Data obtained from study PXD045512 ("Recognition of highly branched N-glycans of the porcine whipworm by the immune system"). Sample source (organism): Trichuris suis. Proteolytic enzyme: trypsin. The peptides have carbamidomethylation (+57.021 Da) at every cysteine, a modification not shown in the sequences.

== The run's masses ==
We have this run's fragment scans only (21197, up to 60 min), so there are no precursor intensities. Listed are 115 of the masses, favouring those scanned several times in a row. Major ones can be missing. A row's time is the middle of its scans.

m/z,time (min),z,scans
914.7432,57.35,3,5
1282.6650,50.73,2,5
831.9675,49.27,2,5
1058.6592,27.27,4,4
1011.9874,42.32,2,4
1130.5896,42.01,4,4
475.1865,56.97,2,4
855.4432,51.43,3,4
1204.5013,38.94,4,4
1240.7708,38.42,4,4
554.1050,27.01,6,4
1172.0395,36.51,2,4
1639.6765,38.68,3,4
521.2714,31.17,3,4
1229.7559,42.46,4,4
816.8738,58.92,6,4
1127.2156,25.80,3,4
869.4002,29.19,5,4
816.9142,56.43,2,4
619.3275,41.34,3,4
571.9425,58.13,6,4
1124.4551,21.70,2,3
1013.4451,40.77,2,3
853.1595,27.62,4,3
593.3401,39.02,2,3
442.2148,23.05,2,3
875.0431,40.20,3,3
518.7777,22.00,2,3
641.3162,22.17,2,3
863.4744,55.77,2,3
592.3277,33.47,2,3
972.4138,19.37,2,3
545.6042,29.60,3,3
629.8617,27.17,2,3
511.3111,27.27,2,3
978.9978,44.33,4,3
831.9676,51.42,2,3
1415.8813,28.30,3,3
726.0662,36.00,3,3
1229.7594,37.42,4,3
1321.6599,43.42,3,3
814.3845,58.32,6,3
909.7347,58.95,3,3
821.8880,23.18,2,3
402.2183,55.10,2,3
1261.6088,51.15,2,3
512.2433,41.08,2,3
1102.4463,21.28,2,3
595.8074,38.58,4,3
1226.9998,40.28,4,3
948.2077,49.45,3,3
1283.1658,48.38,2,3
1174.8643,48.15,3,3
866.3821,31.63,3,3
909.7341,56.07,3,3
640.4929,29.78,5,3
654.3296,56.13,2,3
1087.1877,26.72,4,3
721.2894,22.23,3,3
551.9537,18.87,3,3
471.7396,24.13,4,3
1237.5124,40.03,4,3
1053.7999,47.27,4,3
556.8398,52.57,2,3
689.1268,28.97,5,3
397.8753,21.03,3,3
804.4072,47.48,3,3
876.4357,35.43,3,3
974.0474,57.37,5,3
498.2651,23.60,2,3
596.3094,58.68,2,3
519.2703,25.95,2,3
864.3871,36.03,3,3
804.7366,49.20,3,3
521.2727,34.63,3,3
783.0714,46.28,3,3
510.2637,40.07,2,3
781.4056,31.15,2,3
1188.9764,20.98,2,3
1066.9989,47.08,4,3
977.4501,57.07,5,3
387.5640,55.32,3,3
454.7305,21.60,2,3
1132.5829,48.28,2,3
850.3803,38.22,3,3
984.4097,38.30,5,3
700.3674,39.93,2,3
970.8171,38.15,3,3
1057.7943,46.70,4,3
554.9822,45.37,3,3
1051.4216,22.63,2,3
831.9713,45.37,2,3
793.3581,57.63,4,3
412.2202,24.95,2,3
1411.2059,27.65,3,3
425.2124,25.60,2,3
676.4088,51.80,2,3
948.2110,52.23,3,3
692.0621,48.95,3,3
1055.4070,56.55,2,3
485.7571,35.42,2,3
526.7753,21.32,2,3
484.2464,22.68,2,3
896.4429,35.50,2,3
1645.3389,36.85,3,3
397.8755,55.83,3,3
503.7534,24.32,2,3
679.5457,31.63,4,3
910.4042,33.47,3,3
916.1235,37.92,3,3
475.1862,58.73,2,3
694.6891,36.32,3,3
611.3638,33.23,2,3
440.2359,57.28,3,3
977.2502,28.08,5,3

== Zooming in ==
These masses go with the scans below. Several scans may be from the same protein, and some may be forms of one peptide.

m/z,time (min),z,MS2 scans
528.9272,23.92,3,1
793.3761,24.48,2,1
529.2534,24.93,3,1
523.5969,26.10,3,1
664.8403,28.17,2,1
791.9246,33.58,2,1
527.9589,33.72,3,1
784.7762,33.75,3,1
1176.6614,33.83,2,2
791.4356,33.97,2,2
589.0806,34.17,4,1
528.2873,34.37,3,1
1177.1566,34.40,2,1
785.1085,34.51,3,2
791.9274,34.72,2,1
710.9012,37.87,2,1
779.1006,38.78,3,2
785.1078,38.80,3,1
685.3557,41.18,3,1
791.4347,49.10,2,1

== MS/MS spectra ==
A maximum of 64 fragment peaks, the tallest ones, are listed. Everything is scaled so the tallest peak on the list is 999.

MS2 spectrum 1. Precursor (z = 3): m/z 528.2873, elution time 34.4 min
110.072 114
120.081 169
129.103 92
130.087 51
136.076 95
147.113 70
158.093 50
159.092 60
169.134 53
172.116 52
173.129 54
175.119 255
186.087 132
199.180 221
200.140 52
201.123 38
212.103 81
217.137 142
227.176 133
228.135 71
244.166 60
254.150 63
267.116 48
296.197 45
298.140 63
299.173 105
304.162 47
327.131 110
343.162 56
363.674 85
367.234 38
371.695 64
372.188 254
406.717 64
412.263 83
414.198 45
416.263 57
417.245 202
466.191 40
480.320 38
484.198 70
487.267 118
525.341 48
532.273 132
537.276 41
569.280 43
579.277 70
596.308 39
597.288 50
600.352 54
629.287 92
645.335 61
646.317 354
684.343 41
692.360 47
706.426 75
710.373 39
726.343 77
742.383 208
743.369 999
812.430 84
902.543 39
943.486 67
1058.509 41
Likeliest peptide: IIANLDSLPNDLQ[+0.9840]R, 0.99
Protein: Malic enzyme (M514_03287, A0A085NL52)
What each peak is:
m/z 158.093: y1-NH3
m/z 173.129: internal SL-CO
m/z 175.119: y1
m/z 186.087: internal AN
m/z 199.180: a2
m/z 200.140: internal NL-CO
m/z 201.123: internal SL
m/z 212.103: internal PN
m/z 227.176: b2
m/z 228.135: internal NL
m/z 299.173: internal IAN
m/z 304.162: y2
m/z 327.131: internal PND
m/z 343.162: internal NLD
m/z 363.674: y6-NH3++
m/z 372.188: y6++
m/z 414.198: internal ANLD
m/z 417.245: y3
m/z 525.341: b5
m/z 532.273: y4
m/z 629.287: y5-NH3
m/z 646.317: y5
m/z 710.373: b7-NH3
m/z 726.343: y6-NH3
m/z 743.369: y6
m/z 943.486: y8
m/z 1058.509: y9

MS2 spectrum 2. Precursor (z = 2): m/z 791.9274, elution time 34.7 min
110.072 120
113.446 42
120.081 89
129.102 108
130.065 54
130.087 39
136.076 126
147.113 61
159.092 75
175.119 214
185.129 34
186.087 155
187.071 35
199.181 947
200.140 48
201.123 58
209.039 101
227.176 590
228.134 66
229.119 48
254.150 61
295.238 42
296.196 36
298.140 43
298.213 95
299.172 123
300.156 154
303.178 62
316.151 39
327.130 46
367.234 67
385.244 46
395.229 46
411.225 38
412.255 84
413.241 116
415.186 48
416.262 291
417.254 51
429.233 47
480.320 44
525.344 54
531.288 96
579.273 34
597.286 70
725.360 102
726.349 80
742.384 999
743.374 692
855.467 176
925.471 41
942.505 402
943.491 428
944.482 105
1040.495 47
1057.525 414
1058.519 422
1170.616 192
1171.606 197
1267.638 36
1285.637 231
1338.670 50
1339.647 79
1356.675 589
Likeliest peptide: IIAN[+0.9840]LDSLPNDLQR, 0.85
Protein: Malic enzyme (M514_03287, A0A085NL52)
What each peak is:
m/z 175.119: y1
m/z 185.129: internal IA
m/z 187.071: internal AN[+0.9840]
m/z 199.181: a2
m/z 201.123: internal SL
m/z 227.176: b2
m/z 229.119: internal N[+0.9840]L
m/z 298.140: internal LDS-H2O
m/z 298.213: b3
m/z 300.156: internal IAN[+0.9840]
m/z 303.178: y2
m/z 316.151: internal LDS
m/z 327.130: internal PND
m/z 385.244: a4
m/z 395.229: b4-H2O
m/z 413.241: b4
m/z 416.262: y3
m/z 429.233: internal LDSL
m/z 531.288: y4
m/z 725.360: y6-NH3
m/z 742.384: y6
m/z 855.467: y7
m/z 925.471: y8-NH3
m/z 942.505: y8
m/z 1040.495: y9-NH3
m/z 1057.525: y9
m/z 1058.519: y9 isotope
m/z 1170.616: y10
m/z 1267.638: y11-H2O
m/z 1285.637: y11
m/z 1338.670: y12-H2O
m/z 1339.647: y12-NH3
m/z 1356.675: y12

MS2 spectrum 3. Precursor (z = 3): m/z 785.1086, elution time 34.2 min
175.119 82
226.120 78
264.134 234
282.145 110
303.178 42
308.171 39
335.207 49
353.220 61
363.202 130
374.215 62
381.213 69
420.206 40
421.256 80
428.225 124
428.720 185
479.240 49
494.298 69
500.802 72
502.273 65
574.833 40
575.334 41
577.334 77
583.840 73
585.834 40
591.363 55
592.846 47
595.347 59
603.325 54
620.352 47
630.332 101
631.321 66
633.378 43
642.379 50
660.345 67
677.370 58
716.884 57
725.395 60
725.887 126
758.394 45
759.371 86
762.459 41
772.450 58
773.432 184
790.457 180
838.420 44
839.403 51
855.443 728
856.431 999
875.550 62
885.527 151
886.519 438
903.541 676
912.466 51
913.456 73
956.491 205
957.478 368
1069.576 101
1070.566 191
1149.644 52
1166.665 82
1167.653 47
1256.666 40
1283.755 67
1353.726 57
Likeliest peptide: QALGIHGLLPPSVLTPQ[+0.9840]QQAQR, 0.50 or QALGIHGLLPPSVLTPQQ[+0.9840]QAQR, 0.45
Localization is not certain.
Protein: Malic enzyme (M514_03287, A0A085NL52)
What each peak is (first sequence):
m/z 175.119: y1
m/z 264.134: internal PPS-H2O
m/z 282.145: internal PPS
m/z 303.178: y2
m/z 308.171: internal GIH
m/z 374.215: y3
m/z 381.213: internal PPSV
m/z 420.206: y7-NH3++
m/z 421.256: internal LGIH
m/z 428.720: y7++
m/z 479.240: y8++
m/z 494.298: internal PPSVL
m/z 500.802: b10++
m/z 502.273: y4
m/z 583.840: b12-H2O++
m/z 592.846: b12++
m/z 595.347: internal PPSVLT
m/z 603.325: b6-NH3
m/z 620.352: b6
m/z 630.332: y5
m/z 633.378: b13-H2O++
m/z 642.379: b13++
m/z 660.345: b7-NH3
m/z 677.370: b7
m/z 716.884: y13-H2O++
m/z 725.887: y13++
m/z 759.371: y6
m/z 762.459: a8
m/z 772.450: b8-H2O
m/z 773.432: b8-NH3
m/z 790.457: b8
m/z 839.403: y7-NH3
m/z 856.431: y7
m/z 875.550: a9
m/z 885.527: b9-H2O
m/z 886.519: b9-NH3
m/z 903.541: b9
m/z 957.478: y8
m/z 1070.566: y9
m/z 1166.665: b12-H2O
m/z 1167.653: b12-NH3
m/z 1256.666: y11
m/z 1283.755: b13
m/z 1353.726: y12

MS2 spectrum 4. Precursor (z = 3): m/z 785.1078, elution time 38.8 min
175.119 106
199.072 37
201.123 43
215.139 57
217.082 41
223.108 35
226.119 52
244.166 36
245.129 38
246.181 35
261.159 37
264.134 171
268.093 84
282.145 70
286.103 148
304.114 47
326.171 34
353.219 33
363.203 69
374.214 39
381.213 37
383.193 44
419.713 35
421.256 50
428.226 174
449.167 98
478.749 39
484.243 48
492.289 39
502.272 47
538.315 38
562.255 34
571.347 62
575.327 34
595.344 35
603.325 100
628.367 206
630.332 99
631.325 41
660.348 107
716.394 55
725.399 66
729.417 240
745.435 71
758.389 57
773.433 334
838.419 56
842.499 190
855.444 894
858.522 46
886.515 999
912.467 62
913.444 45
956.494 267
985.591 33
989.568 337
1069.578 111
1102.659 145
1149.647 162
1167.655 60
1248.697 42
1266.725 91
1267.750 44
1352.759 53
Likeliest peptide: Q[+0.9840]ALGIHGLLPPSVLTPQQQAQR, 0.80 or QALGIHGLLPPSVLTPQQQAQR isolated at M+1, 0.10
The extra dalton could be deamidation or an isotope peak.
Protein: Malic enzyme (M514_03287, A0A085NL52)
What each peak is (first sequence):
m/z 175.119: y1
m/z 215.139: internal LT
m/z 226.119: internal PQ
m/z 264.134: internal PPS-H2O
m/z 282.145: internal PPS
m/z 374.214: y3
m/z 381.213: internal PPSV
m/z 419.713: y7-NH3++
m/z 421.256: internal LGIH
m/z 428.226: y7++
m/z 478.749: y8++
m/z 492.289: b10-H2O++
m/z 502.272: y4
m/z 595.344: internal PPSVLT
m/z 603.325: b6-H2O
m/z 630.332: y5
m/z 660.348: b7-H2O
m/z 716.394: y13-H2O++
m/z 725.399: y13++
m/z 758.389: y6
m/z 773.433: b8-H2O
m/z 838.419: y7-NH3
m/z 855.444: y7
m/z 886.515: b9-H2O
m/z 956.494: y8
m/z 1069.578: y9
m/z 1167.655: b12-H2O
m/z 1266.725: b13-H2O

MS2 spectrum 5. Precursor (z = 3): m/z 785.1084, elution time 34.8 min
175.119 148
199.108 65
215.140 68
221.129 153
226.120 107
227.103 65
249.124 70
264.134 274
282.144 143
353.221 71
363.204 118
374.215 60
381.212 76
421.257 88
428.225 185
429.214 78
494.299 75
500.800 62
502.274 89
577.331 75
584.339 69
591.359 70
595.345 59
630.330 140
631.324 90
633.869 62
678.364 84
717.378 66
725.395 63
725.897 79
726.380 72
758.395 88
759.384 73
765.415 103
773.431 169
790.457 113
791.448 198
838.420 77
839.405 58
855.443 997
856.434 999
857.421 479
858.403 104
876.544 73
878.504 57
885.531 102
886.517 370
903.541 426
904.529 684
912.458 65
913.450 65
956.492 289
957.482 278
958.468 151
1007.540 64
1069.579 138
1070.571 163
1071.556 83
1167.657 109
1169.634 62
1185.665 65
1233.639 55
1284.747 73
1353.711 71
Likeliest peptide: Q[+0.9840]ALGIHGLLPPSVLTPQQQAQR, 0.65 or QALGIHGLLPPSVLTPQQQAQR isolated at M+1, 0.25
The extra dalton could be deamidation or an isotope peak.
Protein: Malic enzyme (M514_03287, A0A085NL52)
What each peak is (first sequence):
m/z 175.119: y1
m/z 199.108: internal TP
m/z 215.140: internal LT
m/z 226.120: internal PQ
m/z 264.134: internal PPS-H2O
m/z 282.144: internal PPS
m/z 374.215: y3
m/z 381.212: internal PPSV
m/z 421.257: internal LGIH
m/z 428.225: y7++
m/z 494.299: internal PPSVL
m/z 502.274: y4
m/z 595.345: internal PPSVLT
m/z 630.330: y5
m/z 633.869: b13-H2O++
m/z 678.364: b7
m/z 725.395: y13++
m/z 725.897: y13++ isotope
m/z 758.395: y6
m/z 773.431: b8-H2O
m/z 791.448: b8
m/z 838.420: y7-NH3
m/z 855.443: y7
m/z 886.517: b9-H2O
m/z 904.529: b9
m/z 956.492: y8
m/z 1069.579: y9
m/z 1167.657: b12-H2O
m/z 1185.665: b12

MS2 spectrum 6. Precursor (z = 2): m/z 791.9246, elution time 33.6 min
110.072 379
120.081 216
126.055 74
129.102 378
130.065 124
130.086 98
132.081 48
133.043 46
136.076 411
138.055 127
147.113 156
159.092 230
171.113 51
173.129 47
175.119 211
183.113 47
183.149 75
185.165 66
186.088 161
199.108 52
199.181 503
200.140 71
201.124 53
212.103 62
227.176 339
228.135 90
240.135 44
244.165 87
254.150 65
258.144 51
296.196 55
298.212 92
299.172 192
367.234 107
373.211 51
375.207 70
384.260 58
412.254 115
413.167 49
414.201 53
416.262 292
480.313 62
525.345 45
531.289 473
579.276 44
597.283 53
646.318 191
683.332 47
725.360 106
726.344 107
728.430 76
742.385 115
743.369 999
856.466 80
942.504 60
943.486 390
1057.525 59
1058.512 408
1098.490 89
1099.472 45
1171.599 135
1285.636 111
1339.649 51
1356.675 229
The same neutral mass as scan 1, at another charge. A modification may sit on another residue here, which would move the fragments between the two sites. Recurring here: that scan's b2, b5, y1, y5, y6, y8 and y9.
Likeliest peptide: IIANLDSLPN[+0.9840]DLQR, 0.99
Protein: Malic enzyme (M514_03287, A0A085NL52)
What each peak is:
m/z 173.129: internal SL-CO
m/z 175.119: y1
m/z 183.113: internal SL-H2O
m/z 186.088: internal AN
m/z 199.181: a2
m/z 200.140: internal NL-CO
m/z 201.124: internal SL
m/z 227.176: b2
m/z 228.135: internal NL
m/z 298.212: b3
m/z 299.172: internal IAN
m/z 384.260: a4
m/z 412.254: b4
m/z 414.201: internal ANLD
m/z 416.262: y3
m/z 525.345: b5
m/z 531.289: y4
m/z 646.318: y5
m/z 725.360: y6-H2O
m/z 726.344: y6-NH3
m/z 743.369: y6
m/z 943.486: y8
m/z 1058.512: y9
m/z 1171.599: y10
m/z 1285.636: y11
m/z 1339.649: y12-NH3
m/z 1356.675: y12

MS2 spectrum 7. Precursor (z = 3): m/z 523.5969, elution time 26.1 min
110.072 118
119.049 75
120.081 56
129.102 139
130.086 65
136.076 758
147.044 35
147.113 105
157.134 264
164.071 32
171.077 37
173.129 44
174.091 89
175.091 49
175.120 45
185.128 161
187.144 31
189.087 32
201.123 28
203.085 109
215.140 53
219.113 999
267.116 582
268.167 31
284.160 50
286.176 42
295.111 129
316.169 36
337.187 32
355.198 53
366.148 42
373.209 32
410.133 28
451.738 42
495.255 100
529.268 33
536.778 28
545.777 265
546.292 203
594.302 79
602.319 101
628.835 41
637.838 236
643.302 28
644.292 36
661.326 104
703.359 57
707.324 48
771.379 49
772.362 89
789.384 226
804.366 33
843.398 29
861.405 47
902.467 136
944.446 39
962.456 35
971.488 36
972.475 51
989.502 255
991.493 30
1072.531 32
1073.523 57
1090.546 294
Likeliest peptide: YMALTSLQDRNEK, 0.99
Protein: Malic enzyme (M514_03287, A0A085NL52)
What each peak is:
m/z 129.102: y1-H2O
m/z 130.086: y1-NH3
m/z 136.076: immonium Y
m/z 147.113: y1
m/z 157.134: internal AL-CO
m/z 171.077: internal TS-H2O
m/z 173.129: internal SL-CO
m/z 175.091: internal MA-CO
m/z 185.128: internal AL
m/z 187.144: internal LT-CO
m/z 189.087: internal TS
m/z 201.123: internal SL
m/z 203.085: internal MA
m/z 215.140: internal LT
m/z 267.116: a2
m/z 268.167: internal ALT-H2O
m/z 286.176: internal ALT
m/z 295.111: b2
m/z 316.169: internal MAL
m/z 366.148: b3
m/z 373.209: internal ALTS
m/z 451.738: y7++
m/z 495.255: y8++
m/z 529.268: y4-NH3
m/z 545.777: y9++
m/z 602.319: y10++
m/z 628.835: y11-H2O++
m/z 637.838: y11++
m/z 661.326: y5
m/z 703.359: y12++
m/z 771.379: y6-H2O
m/z 772.362: y6-NH3
m/z 789.384: y6
m/z 902.467: y7
m/z 971.488: y8-H2O
m/z 972.475: y8-NH3
m/z 989.502: y8
m/z 1072.531: y9-H2O
m/z 1073.523: y9-NH3
m/z 1090.546: y9

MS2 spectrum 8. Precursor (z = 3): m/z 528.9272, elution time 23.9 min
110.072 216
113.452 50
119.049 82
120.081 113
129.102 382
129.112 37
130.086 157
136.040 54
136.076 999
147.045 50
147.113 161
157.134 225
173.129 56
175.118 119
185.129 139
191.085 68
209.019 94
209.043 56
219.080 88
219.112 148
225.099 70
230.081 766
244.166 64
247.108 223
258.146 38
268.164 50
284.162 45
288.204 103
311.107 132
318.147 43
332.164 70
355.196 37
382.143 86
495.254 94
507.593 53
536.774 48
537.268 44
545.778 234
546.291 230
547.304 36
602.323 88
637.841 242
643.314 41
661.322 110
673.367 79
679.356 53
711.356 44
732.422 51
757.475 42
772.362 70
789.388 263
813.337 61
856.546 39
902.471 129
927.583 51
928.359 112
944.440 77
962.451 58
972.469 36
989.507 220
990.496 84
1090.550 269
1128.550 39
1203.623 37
Compared with scan 7, this peptide measures about 15.99 Da heavier. Recurring here: scan 7's y6, y7, y8, y8++, y9, y9++, y10++ and y11++. Moved by the same mass, divided by the ion's charge: scan 7's b2 to 311.107, b3 to 382.143, y12++ to 711.356.
Likeliest peptide: YM[+15.9949]ALTSLQDRNEK, 0.99
Protein: Malic enzyme (M514_03287, A0A085NL52)
What each peak is:
m/z 129.102: y1-H2O
m/z 129.112: immonium R
m/z 130.086: y1-NH3
m/z 136.076: immonium Y
m/z 147.113: y1
m/z 157.134: internal AL-CO
m/z 185.129: internal AL
m/z 191.085: internal M[+15.9949]A-CO
m/z 219.080: internal M[+15.9949]A
m/z 247.108: b2-CH4SO
m/z 258.146: y2-H2O
m/z 311.107: b2
m/z 318.147: b3-CH4SO
m/z 332.164: internal M[+15.9949]AL
m/z 382.143: b3
m/z 495.254: y8++
m/z 507.593: prec-CH4SO+++
m/z 536.774: y9-H2O++
m/z 537.268: y9-NH3++
m/z 545.778: y9++
m/z 602.323: y10++
m/z 637.841: y11++
m/z 643.314: y5-H2O
m/z 661.322: y5
m/z 679.356: y12-CH4SO++
m/z 711.356: y12++
m/z 772.362: y6-NH3
m/z 789.388: y6
m/z 902.471: y7
m/z 972.469: y8-NH3
m/z 989.507: y8
m/z 1090.550: y9
m/z 1203.623: y10

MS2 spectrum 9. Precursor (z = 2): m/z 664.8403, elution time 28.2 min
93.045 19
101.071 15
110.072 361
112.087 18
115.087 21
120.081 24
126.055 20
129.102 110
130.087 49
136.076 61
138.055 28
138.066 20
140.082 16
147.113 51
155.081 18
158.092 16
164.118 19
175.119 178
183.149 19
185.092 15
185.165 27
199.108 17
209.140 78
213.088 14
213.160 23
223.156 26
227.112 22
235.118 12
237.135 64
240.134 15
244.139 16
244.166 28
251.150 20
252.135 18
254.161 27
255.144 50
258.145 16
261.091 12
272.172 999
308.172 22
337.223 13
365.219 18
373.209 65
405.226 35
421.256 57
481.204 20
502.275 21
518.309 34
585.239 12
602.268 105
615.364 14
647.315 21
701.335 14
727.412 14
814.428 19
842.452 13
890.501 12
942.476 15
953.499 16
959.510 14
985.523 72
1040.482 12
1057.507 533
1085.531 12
Likeliest peptide: SRGWDVLQDPR, 0.99
Protein: Malic enzyme (M514_03287, A0A085NL52)
What each peak is:
m/z 101.071: immonium Q
m/z 112.087: immonium R-NH3
m/z 158.092: y1-NH3
m/z 175.119: y1
m/z 185.092: internal DP-CO
m/z 185.165: internal VL-CO
m/z 213.088: internal DP
m/z 213.160: internal VL
m/z 227.112: b2-NH3
m/z 244.139: b2
m/z 254.161: y2-H2O
m/z 255.144: y2-NH3
m/z 272.172: y2
m/z 585.239: b5-NH3
m/z 602.268: b5
m/z 701.335: b6
m/z 727.412: y6
m/z 814.428: b7
m/z 842.452: y7
m/z 942.476: b8
m/z 1040.482: b9-NH3
m/z 1057.507: b9
m/z 1085.531: y9

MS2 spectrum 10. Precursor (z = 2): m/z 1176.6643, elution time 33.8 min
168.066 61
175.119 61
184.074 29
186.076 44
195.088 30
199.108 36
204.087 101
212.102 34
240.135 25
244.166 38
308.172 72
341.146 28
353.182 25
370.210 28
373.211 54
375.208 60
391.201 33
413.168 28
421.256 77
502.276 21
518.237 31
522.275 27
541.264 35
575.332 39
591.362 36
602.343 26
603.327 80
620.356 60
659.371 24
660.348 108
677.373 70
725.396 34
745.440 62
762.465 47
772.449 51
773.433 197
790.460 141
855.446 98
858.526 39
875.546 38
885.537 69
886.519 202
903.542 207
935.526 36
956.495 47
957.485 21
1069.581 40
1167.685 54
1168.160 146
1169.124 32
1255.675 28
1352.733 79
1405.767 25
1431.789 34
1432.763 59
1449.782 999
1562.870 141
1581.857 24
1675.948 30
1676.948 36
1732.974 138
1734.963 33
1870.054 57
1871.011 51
Likeliest peptide: QALGIHGLLPPSVLTPQQQAQR, 0.99
Protein: Malic enzyme (M514_03287, A0A085NL52)
What each peak is:
m/z 175.119: y1
m/z 195.088: internal HG
m/z 199.108: internal TP
m/z 308.172: internal GIH
m/z 353.182: b4-NH3
m/z 370.210: b4
m/z 421.256: internal LGIH
m/z 502.276: y4
m/z 602.343: b6-H2O
m/z 603.327: b6-NH3
m/z 620.356: b6
m/z 659.371: b7-H2O
m/z 660.348: b7-NH3
m/z 677.373: b7
m/z 725.396: y13++
m/z 762.465: a8
m/z 772.449: b8-H2O
m/z 773.433: b8-NH3
m/z 790.460: b8
m/z 855.446: y7
m/z 875.546: a9
m/z 885.537: b9-H2O
m/z 886.519: b9-NH3
m/z 903.542: b9
m/z 935.526: y17++
m/z 956.495: y8
m/z 1069.581: y9
m/z 1168.160: prec-NH3++
m/z 1255.675: y11
m/z 1352.733: y12
m/z 1431.789: y13-H2O
m/z 1432.763: y13-NH3
m/z 1449.782: y13
m/z 1562.870: y14
m/z 1675.948: y15
m/z 1676.948: y15 isotope
m/z 1732.974: y16
m/z 1870.054: y17

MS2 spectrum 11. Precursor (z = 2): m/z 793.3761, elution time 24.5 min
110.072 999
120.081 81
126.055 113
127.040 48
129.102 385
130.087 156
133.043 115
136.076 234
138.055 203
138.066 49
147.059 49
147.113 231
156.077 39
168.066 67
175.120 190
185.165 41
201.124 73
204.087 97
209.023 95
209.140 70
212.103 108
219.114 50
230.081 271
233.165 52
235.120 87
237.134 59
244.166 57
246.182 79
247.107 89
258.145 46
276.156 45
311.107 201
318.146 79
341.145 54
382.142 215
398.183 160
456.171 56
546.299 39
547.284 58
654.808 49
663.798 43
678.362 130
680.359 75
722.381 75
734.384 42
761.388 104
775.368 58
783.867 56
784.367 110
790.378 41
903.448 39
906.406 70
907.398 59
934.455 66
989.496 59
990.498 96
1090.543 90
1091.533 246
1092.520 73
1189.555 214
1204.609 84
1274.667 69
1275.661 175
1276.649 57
Against scan 8, this peptide measures about 0.98 Da heavier. Recurring here: scan 8's b2, b3 and y1. Shifted by that mass: scan 8's y6 to 790.378, y7 to 903.448, y8 to 990.498, y9 to 1091.533, y10 to 1204.609.
Likeliest peptide: YM[+15.9949]ALTSLQDRN[+0.9840]EK, 0.90 or YM[+15.9949]ALTSLQ[+0.9840]DRNEK, 0.05
Localization is not certain.
Protein: Malic enzyme (M514_03287, A0A085NL52)
What each peak is (first sequence):
m/z 129.102: y1-H2O
m/z 130.087: y1-NH3
m/z 136.076: immonium Y
m/z 147.113: y1
m/z 247.107: b2-CH4SO
m/z 258.145: y2-H2O
m/z 276.156: y2
m/z 311.107: b2
m/z 318.146: b3-CH4SO
m/z 382.142: b3
m/z 547.284: y4
m/z 784.367: prec-H2O++
m/z 790.378: y6
m/z 903.448: y7
m/z 990.498: y8
m/z 1091.533: y9
m/z 1204.609: y10
m/z 1275.661: y11

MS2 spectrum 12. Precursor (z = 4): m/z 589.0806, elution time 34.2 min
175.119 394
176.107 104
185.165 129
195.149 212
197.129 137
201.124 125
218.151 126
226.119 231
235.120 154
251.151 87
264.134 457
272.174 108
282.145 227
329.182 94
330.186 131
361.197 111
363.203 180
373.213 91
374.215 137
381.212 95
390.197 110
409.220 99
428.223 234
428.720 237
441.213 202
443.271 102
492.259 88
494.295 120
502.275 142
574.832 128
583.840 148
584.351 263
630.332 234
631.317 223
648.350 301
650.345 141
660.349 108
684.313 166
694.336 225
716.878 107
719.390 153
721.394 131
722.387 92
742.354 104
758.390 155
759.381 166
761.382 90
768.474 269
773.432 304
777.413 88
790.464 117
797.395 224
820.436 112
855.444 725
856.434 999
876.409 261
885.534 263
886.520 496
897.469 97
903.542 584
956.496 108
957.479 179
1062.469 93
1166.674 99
Compared with scan 10, this peptide measures about 0.98 Da heavier. Recurring here: scan 10's b8, b9, y1 and y4. Moved by the same mass: that scan's y7 to 856.434, y8 to 957.479.
Likeliest peptide: QALGIHGLLPPSVLTPQQ[+0.9840]QAQR, 0.55 or QALGIHGLLPPSVLTPQ[+0.9840]QQAQR, 0.30
Localization is not certain.
Protein: Malic enzyme (M514_03287, A0A085NL52)
What each peak is (first sequence):
m/z 175.119: y1
m/z 264.134: internal PPS-H2O
m/z 282.145: internal PPS
m/z 330.186: b7-H2O++
m/z 374.215: y3
m/z 381.212: internal PPSV
m/z 428.720: y7++
m/z 443.271: b9-H2O++
m/z 502.275: y4
m/z 583.840: b12-H2O++
m/z 631.317: y5
m/z 660.349: b7-NH3
m/z 716.878: y13-H2O++
m/z 742.354: y6-NH3
m/z 759.381: y6
m/z 773.432: b8-NH3
m/z 790.464: b8
m/z 856.434: y7
m/z 885.534: b9-H2O
m/z 886.520: b9-NH3
m/z 903.542: b9
m/z 957.479: y8
m/z 1166.674: b12-H2O

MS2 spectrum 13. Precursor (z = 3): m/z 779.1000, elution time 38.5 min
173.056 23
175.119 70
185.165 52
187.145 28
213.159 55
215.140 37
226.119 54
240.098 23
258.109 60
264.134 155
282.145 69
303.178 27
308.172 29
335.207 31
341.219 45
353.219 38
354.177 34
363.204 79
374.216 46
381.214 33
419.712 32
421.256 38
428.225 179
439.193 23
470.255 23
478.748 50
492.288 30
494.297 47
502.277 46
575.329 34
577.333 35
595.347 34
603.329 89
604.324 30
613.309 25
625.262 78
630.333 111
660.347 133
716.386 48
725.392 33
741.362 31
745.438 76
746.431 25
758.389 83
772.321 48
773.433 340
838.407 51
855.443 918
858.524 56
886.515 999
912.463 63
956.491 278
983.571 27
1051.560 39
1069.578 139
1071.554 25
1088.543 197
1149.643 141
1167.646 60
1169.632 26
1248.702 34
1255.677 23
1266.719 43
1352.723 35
Relative to scan 10, the neutral mass is about 17.04 Da lighter. The peaks in common include that scan's y1, y4, y7, y8, y9, y11, y12 and y13++. Moved by the same mass: scan 10's b6 to 603.329, b7 to 660.347, b8 to 773.433, b9 to 886.515.
Likeliest peptide: [-17.0265]-QALGIHGLLPPSVLTPQQQAQR, 0.99
Protein: Malic enzyme (M514_03287, A0A085NL52)
What each peak is:
m/z 175.119: y1
m/z 185.165: internal VL-CO
m/z 187.145: internal LT-CO
m/z 213.159: internal VL
m/z 215.140: internal LT
m/z 226.119: internal PQ
m/z 264.134: internal PPS-H2O
m/z 282.145: internal PPS
m/z 303.178: y2
m/z 308.172: internal GIH
m/z 354.177: internal PQQ
m/z 374.216: y3
m/z 381.214: internal PPSV
m/z 419.712: y7-NH3++
m/z 421.256: internal LGIH
m/z 428.225: y7++
m/z 478.748: y8++
m/z 492.288: b10++
m/z 494.297: internal PPSVL
m/z 502.277: y4
m/z 575.329: b12-H2O++
m/z 595.347: internal PPSVLT
m/z 603.329: b6
m/z 613.309: y5-NH3
m/z 630.333: y5
m/z 660.347: b7
m/z 716.386: y13-H2O++
m/z 725.392: y13++
m/z 741.362: y6-NH3
m/z 745.438: a8
m/z 758.389: y6
m/z 773.433: b8
m/z 838.407: y7-NH3
m/z 855.443: y7
m/z 858.524: a9
m/z 886.515: b9
m/z 956.491: y8
m/z 983.571: b10
m/z 1051.560: y9-H2O
m/z 1069.578: y9
m/z 1149.643: b12-H2O
m/z 1167.646: b12
m/z 1248.702: b13-H2O
m/z 1255.677: y11
m/z 1266.719: b13
m/z 1352.723: y12

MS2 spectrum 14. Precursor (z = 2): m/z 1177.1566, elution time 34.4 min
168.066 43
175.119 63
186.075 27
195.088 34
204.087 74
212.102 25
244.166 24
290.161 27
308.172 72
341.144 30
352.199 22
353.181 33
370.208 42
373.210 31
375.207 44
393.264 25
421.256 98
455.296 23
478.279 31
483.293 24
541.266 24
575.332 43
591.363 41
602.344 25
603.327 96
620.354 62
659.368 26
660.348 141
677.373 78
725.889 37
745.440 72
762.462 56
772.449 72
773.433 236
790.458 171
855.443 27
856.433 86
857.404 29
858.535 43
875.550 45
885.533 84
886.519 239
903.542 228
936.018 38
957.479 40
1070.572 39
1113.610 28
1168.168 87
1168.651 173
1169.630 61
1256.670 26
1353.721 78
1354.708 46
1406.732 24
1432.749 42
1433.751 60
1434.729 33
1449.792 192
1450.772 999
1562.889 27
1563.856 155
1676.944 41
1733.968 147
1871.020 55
Compared with scan 10, the neutral mass is about 0.98 Da heavier. Shared peaks include scan 10's b4, b6, b7, b8, b9 and y1. Shifted by that mass: that scan's y7 to 856.433, y8 to 957.479, y9 to 1070.572, y11 to 1256.670, y12 to 1353.721.
Likeliest peptide: QALGIHGLLPPSVLTPQQQAQ[+0.9840]R, 0.60 or QALGIHGLLPPSVLTPQ[+0.9840]QQAQR, 0.15 or QALGIHGLLPPSVLTPQQ[+0.9840]QAQR, 0.10 or QALGIHGLLPPSVLTPQQQ[+0.9840]AQR, 0.10
Localization is not certain.
Protein: Malic enzyme (M514_03287, A0A085NL52)
What each peak is (first sequence):
m/z 175.119: y1
m/z 195.088: internal HG
m/z 308.172: internal GIH
m/z 352.199: b4-H2O
m/z 353.181: b4-NH3
m/z 370.208: b4
m/z 421.256: internal LGIH
m/z 455.296: a5
m/z 483.293: b5
m/z 602.344: b6-H2O
m/z 603.327: b6-NH3
m/z 620.354: b6
m/z 659.368: b7-H2O
m/z 660.348: b7-NH3
m/z 677.373: b7
m/z 725.889: y13++
m/z 762.462: a8
m/z 772.449: b8-H2O
m/z 773.433: b8-NH3
m/z 790.458: b8
m/z 856.433: y7
m/z 875.550: a9
m/z 885.533: b9-H2O
m/z 886.519: b9-NH3
m/z 903.542: b9
m/z 936.018: y17++
m/z 957.479: y8
m/z 1070.572: y9
m/z 1168.168: prec-H2O++
m/z 1168.651: prec-NH3++
m/z 1169.630: y10
m/z 1256.670: y11
m/z 1353.721: y12
m/z 1432.749: y13-H2O
m/z 1433.751: y13-NH3
m/z 1450.772: y13
m/z 1563.856: y14
m/z 1676.944: y15
m/z 1733.968: y16
m/z 1871.020: y17

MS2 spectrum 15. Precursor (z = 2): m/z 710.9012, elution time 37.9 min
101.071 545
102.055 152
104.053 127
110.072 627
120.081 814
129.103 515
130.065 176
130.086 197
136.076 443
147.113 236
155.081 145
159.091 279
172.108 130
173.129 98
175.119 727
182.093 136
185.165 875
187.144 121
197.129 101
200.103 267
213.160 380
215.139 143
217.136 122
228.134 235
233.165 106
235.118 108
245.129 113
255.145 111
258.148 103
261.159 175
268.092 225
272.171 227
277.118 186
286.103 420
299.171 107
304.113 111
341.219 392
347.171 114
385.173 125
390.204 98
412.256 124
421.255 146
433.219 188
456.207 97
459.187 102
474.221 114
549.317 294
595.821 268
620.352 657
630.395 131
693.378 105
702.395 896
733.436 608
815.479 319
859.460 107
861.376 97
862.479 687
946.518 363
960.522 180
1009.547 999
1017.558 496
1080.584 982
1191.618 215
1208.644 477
Likeliest peptide: IVQAFELAQFVR, 0.99
Protein: Uncharacterized protein (M513_01390, A0A085MKH4)
What each peak is:
m/z 101.071: immonium Q
m/z 102.055: immonium E
m/z 120.081: immonium F
m/z 172.108: internal QA-CO
m/z 175.119: y1
m/z 185.165: a2
m/z 200.103: internal QA
m/z 213.160: b2
m/z 228.134: internal VQ
m/z 277.118: internal FE
m/z 299.171: internal VQA
m/z 341.219: b3
m/z 347.171: internal QAF
m/z 390.204: internal FEL
m/z 412.256: b4
m/z 421.255: y3
m/z 549.317: y4
m/z 595.821: y10-H2O++
m/z 620.352: y5
m/z 702.395: prec-NH3++
m/z 733.436: y6
m/z 862.479: y7
m/z 1009.547: y8
m/z 1080.584: y9
m/z 1191.618: y10-NH3
m/z 1208.644: y10

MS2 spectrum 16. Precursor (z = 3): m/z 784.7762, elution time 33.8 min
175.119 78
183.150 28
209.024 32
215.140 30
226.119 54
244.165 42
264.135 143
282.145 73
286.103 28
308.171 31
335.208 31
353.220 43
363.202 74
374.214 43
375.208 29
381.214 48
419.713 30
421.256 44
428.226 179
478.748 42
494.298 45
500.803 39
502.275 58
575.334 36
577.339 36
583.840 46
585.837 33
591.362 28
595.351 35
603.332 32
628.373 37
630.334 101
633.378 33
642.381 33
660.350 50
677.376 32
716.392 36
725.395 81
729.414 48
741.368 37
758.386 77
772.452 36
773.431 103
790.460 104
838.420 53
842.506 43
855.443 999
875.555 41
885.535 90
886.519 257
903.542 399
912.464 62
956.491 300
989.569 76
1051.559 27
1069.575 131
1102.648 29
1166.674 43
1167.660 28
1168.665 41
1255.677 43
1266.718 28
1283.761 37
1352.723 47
Same neutral mass as scan 10, in a different charge state and at about the same time. Shared peaks include scan 10's y1, y4, y7, y8, y9, y11, y12 and y13++.
Likeliest peptide: QALGIHGLLPPSVLTPQQQAQR, 0.99
Protein: Malic enzyme (M514_03287, A0A085NL52)
What each peak is:
m/z 175.119: y1
m/z 215.140: internal LT
m/z 226.119: internal PQ
m/z 264.135: internal PPS-H2O
m/z 282.145: internal PPS
m/z 308.171: internal GIH
m/z 374.214: y3
m/z 381.214: internal PPSV
m/z 419.713: y7-NH3++
m/z 421.256: internal LGIH
m/z 428.226: y7++
m/z 478.748: y8++
m/z 494.298: internal PPSVL
m/z 500.803: b10++
m/z 502.275: y4
m/z 583.840: b12-H2O++
m/z 603.332: b6-NH3
m/z 630.334: y5
m/z 633.378: b13-H2O++
m/z 642.381: b13++
m/z 660.350: b7-NH3
m/z 677.376: b7
m/z 716.392: y13-H2O++
m/z 725.395: y13++
m/z 741.368: y6-NH3
m/z 758.386: y6
m/z 772.452: b8-H2O
m/z 773.431: b8-NH3
m/z 790.460: b8
m/z 838.420: y7-NH3
m/z 855.443: y7
m/z 885.535: b9-H2O
m/z 886.519: b9-NH3
m/z 903.542: b9
m/z 956.491: y8
m/z 1051.559: y9-H2O
m/z 1069.575: y9
m/z 1166.674: b12-H2O
m/z 1167.660: b12-NH3
m/z 1255.677: y11
m/z 1266.718: b13-NH3
m/z 1283.761: b13
m/z 1352.723: y12

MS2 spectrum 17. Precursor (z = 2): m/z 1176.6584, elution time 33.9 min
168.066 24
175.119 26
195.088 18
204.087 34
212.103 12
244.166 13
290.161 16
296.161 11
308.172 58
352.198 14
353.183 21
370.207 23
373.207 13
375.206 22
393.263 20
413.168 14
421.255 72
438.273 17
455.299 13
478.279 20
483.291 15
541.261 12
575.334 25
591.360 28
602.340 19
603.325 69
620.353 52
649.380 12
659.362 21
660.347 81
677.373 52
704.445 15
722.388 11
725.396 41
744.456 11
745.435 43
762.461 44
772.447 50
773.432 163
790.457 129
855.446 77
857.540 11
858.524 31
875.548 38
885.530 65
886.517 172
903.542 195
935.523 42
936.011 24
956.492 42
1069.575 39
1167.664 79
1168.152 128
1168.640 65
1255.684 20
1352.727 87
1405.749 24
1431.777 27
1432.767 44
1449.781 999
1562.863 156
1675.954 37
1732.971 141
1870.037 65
Same neutral mass as scan 16, at another charge and at about the same time. The peaks in common include that scan's b9, y1, y7, y8, y9, y11, y12 and y13++.
Likeliest peptide: QALGIHGLLPPSVLTPQQQAQR, 0.99
Protein: Malic enzyme (M514_03287, A0A085NL52)
What each peak is:
m/z 175.119: y1
m/z 195.088: internal HG
m/z 296.161: b3-NH3
m/z 308.172: internal GIH
m/z 352.198: b4-H2O
m/z 353.183: b4-NH3
m/z 370.207: b4
m/z 421.255: internal LGIH
m/z 455.299: a5
m/z 483.291: b5
m/z 602.340: b6-H2O
m/z 603.325: b6-NH3
m/z 620.353: b6
m/z 649.380: a7
m/z 659.362: b7-H2O
m/z 660.347: b7-NH3
m/z 677.373: b7
m/z 725.396: y13++
m/z 762.461: a8
m/z 772.447: b8-H2O
m/z 773.432: b8-NH3
m/z 790.457: b8
m/z 855.446: y7
m/z 875.548: a9
m/z 885.530: b9-H2O
m/z 886.517: b9-NH3
m/z 903.542: b9
m/z 935.523: y17++
m/z 956.492: y8
m/z 1069.575: y9
m/z 1167.664: prec-H2O++
m/z 1168.152: prec-NH3++
m/z 1168.640: y10
m/z 1255.684: y11
m/z 1352.727: y12
m/z 1431.777: y13-H2O
m/z 1432.767: y13-NH3
m/z 1449.781: y13
m/z 1562.863: y14
m/z 1675.954: y15
m/z 1732.971: y16
m/z 1870.037: y17

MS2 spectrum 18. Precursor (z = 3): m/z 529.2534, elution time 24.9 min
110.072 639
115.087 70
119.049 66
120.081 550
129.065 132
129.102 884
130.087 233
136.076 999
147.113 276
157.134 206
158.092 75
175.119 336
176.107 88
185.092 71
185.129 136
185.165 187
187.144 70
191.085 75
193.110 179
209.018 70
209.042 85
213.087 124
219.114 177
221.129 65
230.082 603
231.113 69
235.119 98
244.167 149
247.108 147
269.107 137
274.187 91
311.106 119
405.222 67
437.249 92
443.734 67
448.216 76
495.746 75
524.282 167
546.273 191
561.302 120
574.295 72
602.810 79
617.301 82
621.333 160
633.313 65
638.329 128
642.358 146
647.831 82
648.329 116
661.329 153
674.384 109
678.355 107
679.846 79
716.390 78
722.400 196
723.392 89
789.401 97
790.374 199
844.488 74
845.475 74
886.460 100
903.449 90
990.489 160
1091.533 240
Same neutral mass as scan 11, in a different charge state and at about the same time. A modification may sit on another residue here, which would move the fragments between the two sites. Shared peaks include scan 11's b2, y1, y6, y7, y8 and y9.
Likeliest peptide: YM[+15.9949]ALTSLQ[+0.9840]DRNEK, 0.98
Protein: Malic enzyme (M514_03287, A0A085NL52)
What each peak is:
m/z 129.102: y1-H2O
m/z 130.087: y1-NH3
m/z 136.076: immonium Y
m/z 147.113: y1
m/z 247.108: b2-CH4SO
m/z 311.106: b2
m/z 495.746: y8++
m/z 546.273: y9++
m/z 602.810: y10++
m/z 638.329: y11++
m/z 661.329: y5
m/z 790.374: y6
m/z 903.449: y7
m/z 990.489: y8
m/z 1091.533: y9

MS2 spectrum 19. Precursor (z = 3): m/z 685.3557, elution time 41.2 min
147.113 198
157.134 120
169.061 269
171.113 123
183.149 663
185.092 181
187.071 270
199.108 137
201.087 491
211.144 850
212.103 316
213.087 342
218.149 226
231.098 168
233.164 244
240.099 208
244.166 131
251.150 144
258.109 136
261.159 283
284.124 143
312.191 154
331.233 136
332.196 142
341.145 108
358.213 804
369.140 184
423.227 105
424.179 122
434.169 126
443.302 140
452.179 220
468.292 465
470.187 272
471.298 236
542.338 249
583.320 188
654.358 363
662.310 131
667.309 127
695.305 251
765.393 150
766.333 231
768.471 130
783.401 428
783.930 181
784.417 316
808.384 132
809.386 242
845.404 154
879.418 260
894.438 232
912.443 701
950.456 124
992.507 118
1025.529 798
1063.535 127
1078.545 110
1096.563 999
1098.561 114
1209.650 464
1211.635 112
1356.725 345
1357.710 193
Likeliest peptide: EGAETPLFLALEEADHLAK, 0.99
Protein: Uncharacterized protein (M513_07124, A0A085M446)
What each peak is:
m/z 147.113: y1
m/z 169.061: b2-H2O
m/z 171.113: internal TP-CO
m/z 183.149: internal PL-CO
m/z 187.071: b2
m/z 199.108: internal TP
m/z 201.087: internal AE
m/z 211.144: internal PL
m/z 213.087: internal ET-H2O
m/z 218.149: y2
m/z 231.098: internal ET
m/z 233.164: internal LF-CO
m/z 240.099: b3-H2O
m/z 251.150: internal HL
m/z 258.109: b3
m/z 261.159: internal LF
m/z 312.191: internal TPL
m/z 331.233: y3
m/z 332.196: internal FLA
m/z 358.213: internal PLF
m/z 369.140: b4-H2O
m/z 468.292: y4
m/z 470.187: b5-H2O
m/z 471.298: internal PLFL
m/z 542.338: internal PLFLA
m/z 583.320: y5
m/z 654.358: y6
m/z 765.393: y7-H2O
m/z 783.401: y7
m/z 783.930: y14++
m/z 845.404: b8
m/z 894.438: y8-H2O
m/z 912.443: y8
m/z 1025.529: y9
m/z 1078.545: y10-H2O
m/z 1096.563: y10
m/z 1209.650: y11
m/z 1356.725: y12

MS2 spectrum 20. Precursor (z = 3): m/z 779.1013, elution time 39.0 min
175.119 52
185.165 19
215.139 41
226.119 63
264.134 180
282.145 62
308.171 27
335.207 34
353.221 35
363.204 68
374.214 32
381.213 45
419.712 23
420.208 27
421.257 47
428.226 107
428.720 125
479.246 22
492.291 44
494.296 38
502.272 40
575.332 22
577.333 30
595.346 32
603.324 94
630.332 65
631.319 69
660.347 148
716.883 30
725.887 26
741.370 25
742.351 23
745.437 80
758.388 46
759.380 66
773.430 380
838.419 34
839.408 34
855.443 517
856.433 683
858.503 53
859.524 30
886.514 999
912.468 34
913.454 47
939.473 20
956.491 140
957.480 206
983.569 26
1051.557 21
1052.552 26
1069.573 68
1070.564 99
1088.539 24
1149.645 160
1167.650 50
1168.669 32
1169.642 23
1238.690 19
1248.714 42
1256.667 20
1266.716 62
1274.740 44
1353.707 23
Same precursor as scan 13. The peaks in common include scan 13's y3, y4, y5, y6, y7, y7++, y8 and y9.
Likeliest peptide: [-17.0265]-QALGIHGLLPPSVLTPQQQAQR, 0.99
Protein: Malic enzyme (M514_03287, A0A085NL52)
What each peak is:
m/z 175.119: y1
m/z 215.139: internal LT
m/z 226.119: internal PQ
m/z 264.134: internal PPS-H2O
m/z 282.145: internal PPS
m/z 308.171: internal GIH
m/z 374.214: y3
m/z 381.213: internal PPSV
m/z 419.712: y7-NH3++
m/z 421.257: internal LGIH
m/z 428.226: y7++
m/z 492.291: b10++
m/z 494.296: internal PPSVL
m/z 502.272: y4
m/z 575.332: a6
m/z 595.346: internal PPSVLT
m/z 603.324: b6
m/z 630.332: y5
m/z 660.347: b7
m/z 716.883: y13-NH3++
m/z 741.370: y6-NH3
m/z 745.437: a8
m/z 758.388: y6
m/z 773.430: b8
m/z 838.419: y7-NH3
m/z 855.443: y7
m/z 886.514: b9
m/z 939.473: y8-NH3
m/z 956.491: y8
m/z 983.569: b10
m/z 1051.557: y9-H2O
m/z 1052.552: y9-NH3
m/z 1069.573: y9
m/z 1149.645: b12-H2O
m/z 1167.650: b12
m/z 1248.714: b13-H2O
m/z 1266.716: b13

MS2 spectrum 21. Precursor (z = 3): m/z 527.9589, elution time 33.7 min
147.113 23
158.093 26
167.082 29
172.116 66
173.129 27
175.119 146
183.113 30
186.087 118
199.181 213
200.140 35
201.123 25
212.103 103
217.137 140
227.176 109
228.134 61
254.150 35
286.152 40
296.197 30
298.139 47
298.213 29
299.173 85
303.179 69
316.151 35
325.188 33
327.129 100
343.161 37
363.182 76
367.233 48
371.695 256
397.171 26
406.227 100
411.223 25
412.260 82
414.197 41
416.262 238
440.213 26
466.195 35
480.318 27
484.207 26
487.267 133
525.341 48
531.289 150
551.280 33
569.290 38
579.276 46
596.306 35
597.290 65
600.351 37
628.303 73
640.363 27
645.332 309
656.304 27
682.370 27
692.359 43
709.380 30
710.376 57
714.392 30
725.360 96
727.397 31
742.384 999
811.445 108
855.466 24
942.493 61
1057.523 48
Against scan 6, this peptide measures about 0.98 Da lighter. The peaks in common include scan 6's b2, b3, b4, b5, y1, y3 and y4. Moved by the same mass: that scan's y5 to 645.332, y6 to 742.384, y8 to 942.493, y9 to 1057.523.
Likeliest peptide: IIANLDSLPNDLQR, 0.99
Protein: Malic enzyme (M514_03287, A0A085NL52)
What each peak is:
m/z 158.093: y1-NH3
m/z 173.129: internal SL-CO
m/z 175.119: y1
m/z 183.113: internal SL-H2O
m/z 186.087: internal AN
m/z 199.181: a2
m/z 200.140: internal NL-CO
m/z 201.123: internal SL
m/z 212.103: internal PN
m/z 227.176: b2
m/z 228.134: internal NL
m/z 286.152: y2-NH3
m/z 298.139: internal LDS-H2O
m/z 298.213: b3
m/z 299.173: internal IAN
m/z 303.179: y2
m/z 316.151: internal LDS
m/z 325.188: internal LPN
m/z 327.129: internal PND
m/z 343.161: internal NLD
m/z 363.182: y6-NH3++
m/z 371.695: y6++
m/z 412.260: b4
m/z 414.197: internal ANLD
m/z 416.262: y3
m/z 440.213: internal LPND
m/z 525.341: b5
m/z 531.289: y4
m/z 628.303: y5-NH3
m/z 640.363: b6
m/z 645.332: y5
m/z 709.380: b7-H2O
m/z 710.376: b7-NH3
m/z 725.360: y6-NH3
m/z 727.397: b7
m/z 742.384: y6
m/z 855.466: y7
m/z 942.493: y8
m/z 1057.523: y9

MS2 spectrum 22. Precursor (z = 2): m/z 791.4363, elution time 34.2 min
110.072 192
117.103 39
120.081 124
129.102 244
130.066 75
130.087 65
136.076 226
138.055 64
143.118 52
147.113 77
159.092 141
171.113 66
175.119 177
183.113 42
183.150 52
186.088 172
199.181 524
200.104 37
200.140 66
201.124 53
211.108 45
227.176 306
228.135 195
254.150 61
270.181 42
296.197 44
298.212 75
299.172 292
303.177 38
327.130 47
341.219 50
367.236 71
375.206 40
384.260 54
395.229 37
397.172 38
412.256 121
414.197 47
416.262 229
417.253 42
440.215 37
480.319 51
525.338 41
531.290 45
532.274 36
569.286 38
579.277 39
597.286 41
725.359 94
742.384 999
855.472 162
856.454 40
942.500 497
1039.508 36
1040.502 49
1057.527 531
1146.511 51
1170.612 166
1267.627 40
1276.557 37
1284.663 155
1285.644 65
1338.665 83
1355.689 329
The same neutral mass as scan 21, in a different charge state. Recurring here: that scan's y1, y2, y3, y4, y6, y7, y8 and y9.
Likeliest peptide: IIANLDSLPNDLQR, 0.99
Protein: Malic enzyme (M514_03287, A0A085NL52)
What each peak is:
m/z 175.119: y1
m/z 183.113: internal SL-H2O
m/z 186.088: internal AN
m/z 199.181: a2
m/z 200.140: internal NL-CO
m/z 201.124: internal SL
m/z 227.176: b2
m/z 228.135: internal NL
m/z 298.212: b3
m/z 299.172: internal IAN
m/z 303.177: y2
m/z 327.130: internal PND
m/z 384.260: a4
m/z 395.229: b4-NH3
m/z 412.256: b4
m/z 414.197: internal ANLD
m/z 416.262: y3
m/z 440.215: internal LPND
m/z 525.338: b5
m/z 531.290: y4
m/z 725.359: y6-NH3
m/z 742.384: y6
m/z 855.472: y7
m/z 942.500: y8
m/z 1039.508: y9-H2O
m/z 1040.502: y9-NH3
m/z 1057.527: y9
m/z 1170.612: y10
m/z 1267.627: y11-NH3
m/z 1284.663: y11
m/z 1338.665: y12-NH3
m/z 1355.689: y12

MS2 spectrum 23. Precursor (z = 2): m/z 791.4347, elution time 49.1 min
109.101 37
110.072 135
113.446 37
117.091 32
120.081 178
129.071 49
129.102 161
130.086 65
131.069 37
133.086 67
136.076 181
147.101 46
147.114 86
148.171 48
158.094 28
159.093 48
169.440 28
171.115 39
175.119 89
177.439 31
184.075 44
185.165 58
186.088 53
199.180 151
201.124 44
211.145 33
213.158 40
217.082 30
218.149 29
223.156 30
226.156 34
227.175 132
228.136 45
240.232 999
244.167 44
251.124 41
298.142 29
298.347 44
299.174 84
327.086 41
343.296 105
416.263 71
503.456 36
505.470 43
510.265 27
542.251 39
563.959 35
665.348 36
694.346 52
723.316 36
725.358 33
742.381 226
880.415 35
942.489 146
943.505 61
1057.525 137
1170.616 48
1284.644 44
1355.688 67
Same neutral mass as scan 21, at another charge, but 15 min later. Shared peaks include scan 21's b2, y1, y3, y6, y8 and y9.
Likeliest peptide: IIANLDSLPNDLQR, 0.99
Protein: Malic enzyme (M514_03287, A0A085NL52)
What each peak is:
m/z 158.094: y1-NH3
m/z 175.119: y1
m/z 199.180: a2
m/z 227.175: b2
m/z 299.174: internal IAN
m/z 416.263: y3
m/z 725.358: y6-NH3
m/z 742.381: y6
m/z 942.489: y8
m/z 1057.525: y9
m/z 1170.616: y10
m/z 1284.644: y11
m/z 1355.688: y12

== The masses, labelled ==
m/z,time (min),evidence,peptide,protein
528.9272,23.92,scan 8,YM[+15.9949]ALTSLQDRNEK,Malic enzyme (A0A085NL52)
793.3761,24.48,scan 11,YM[+15.9949]ALTSLQDRN[+0.9840]EK (site uncertain),Malic enzyme (A0A085NL52)
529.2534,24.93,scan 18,YM[+15.9949]ALTSLQ[+0.9840]DRNEK,Malic enzyme (A0A085NL52)
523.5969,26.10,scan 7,YMALTSLQDRNEK,Malic enzyme (A0A085NL52)
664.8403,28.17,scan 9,SRGWDVLQDPR,Malic enzyme (A0A085NL52)
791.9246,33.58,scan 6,IIANLDSLPN[+0.9840]DLQR,Malic enzyme (A0A085NL52)
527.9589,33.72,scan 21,IIANLDSLPNDLQR,Malic enzyme (A0A085NL52)
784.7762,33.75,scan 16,QALGIHGLLPPSVLTPQQQAQR,Malic enzyme (A0A085NL52)
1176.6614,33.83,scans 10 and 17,QALGIHGLLPPSVLTPQQQAQR,Malic enzyme (A0A085NL52)
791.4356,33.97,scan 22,IIANLDSLPNDLQR,Malic enzyme (A0A085NL52)
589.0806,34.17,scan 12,QALGIHGLLPPSVLTPQQ[+0.9840]QAQR (site uncertain),Malic enzyme (A0A085NL52)
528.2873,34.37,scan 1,IIANLDSLPNDLQ[+0.9840]R,Malic enzyme (A0A085NL52)
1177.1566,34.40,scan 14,QALGIHGLLPPSVLTPQQQAQ[+0.9840]R (site uncertain),Malic enzyme (A0A085NL52)
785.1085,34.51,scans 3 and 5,Q[+0.9840]ALGIHGLLPPSVLTPQQQAQR (uncertain),Malic enzyme (A0A085NL52)
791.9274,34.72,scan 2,IIAN[+0.9840]LDSLPNDLQR,Malic enzyme (A0A085NL52)
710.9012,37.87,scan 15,IVQAFELAQFVR,Uncharacterized protein (A0A085MKH4)
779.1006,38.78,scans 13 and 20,[-17.0265]-QALGIHGLLPPSVLTPQQQAQR,Malic enzyme (A0A085NL52)
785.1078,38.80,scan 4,Q[+0.9840]ALGIHGLLPPSVLTPQQQAQR (uncertain),Malic enzyme (A0A085NL52)
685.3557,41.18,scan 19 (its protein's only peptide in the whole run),EGAETPLFLALEEADHLAK,Uncharacterized protein (A0A085M446) (rests on one peptide)
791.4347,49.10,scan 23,IIANLDSLPNDLQR,Malic enzyme (A0A085NL52)

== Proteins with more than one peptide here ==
- Scans 1, 2, 3, 4, 5, 6, 7, 8, 9, 10, 11, 12, 13, 14, 16, 17, 18, 20, 21, 22 and 23: 4 peptides of Malic enzyme (M514_03287, A0A085NL52). These scans cover residues 40-50 and 63-111 of its 591 residues.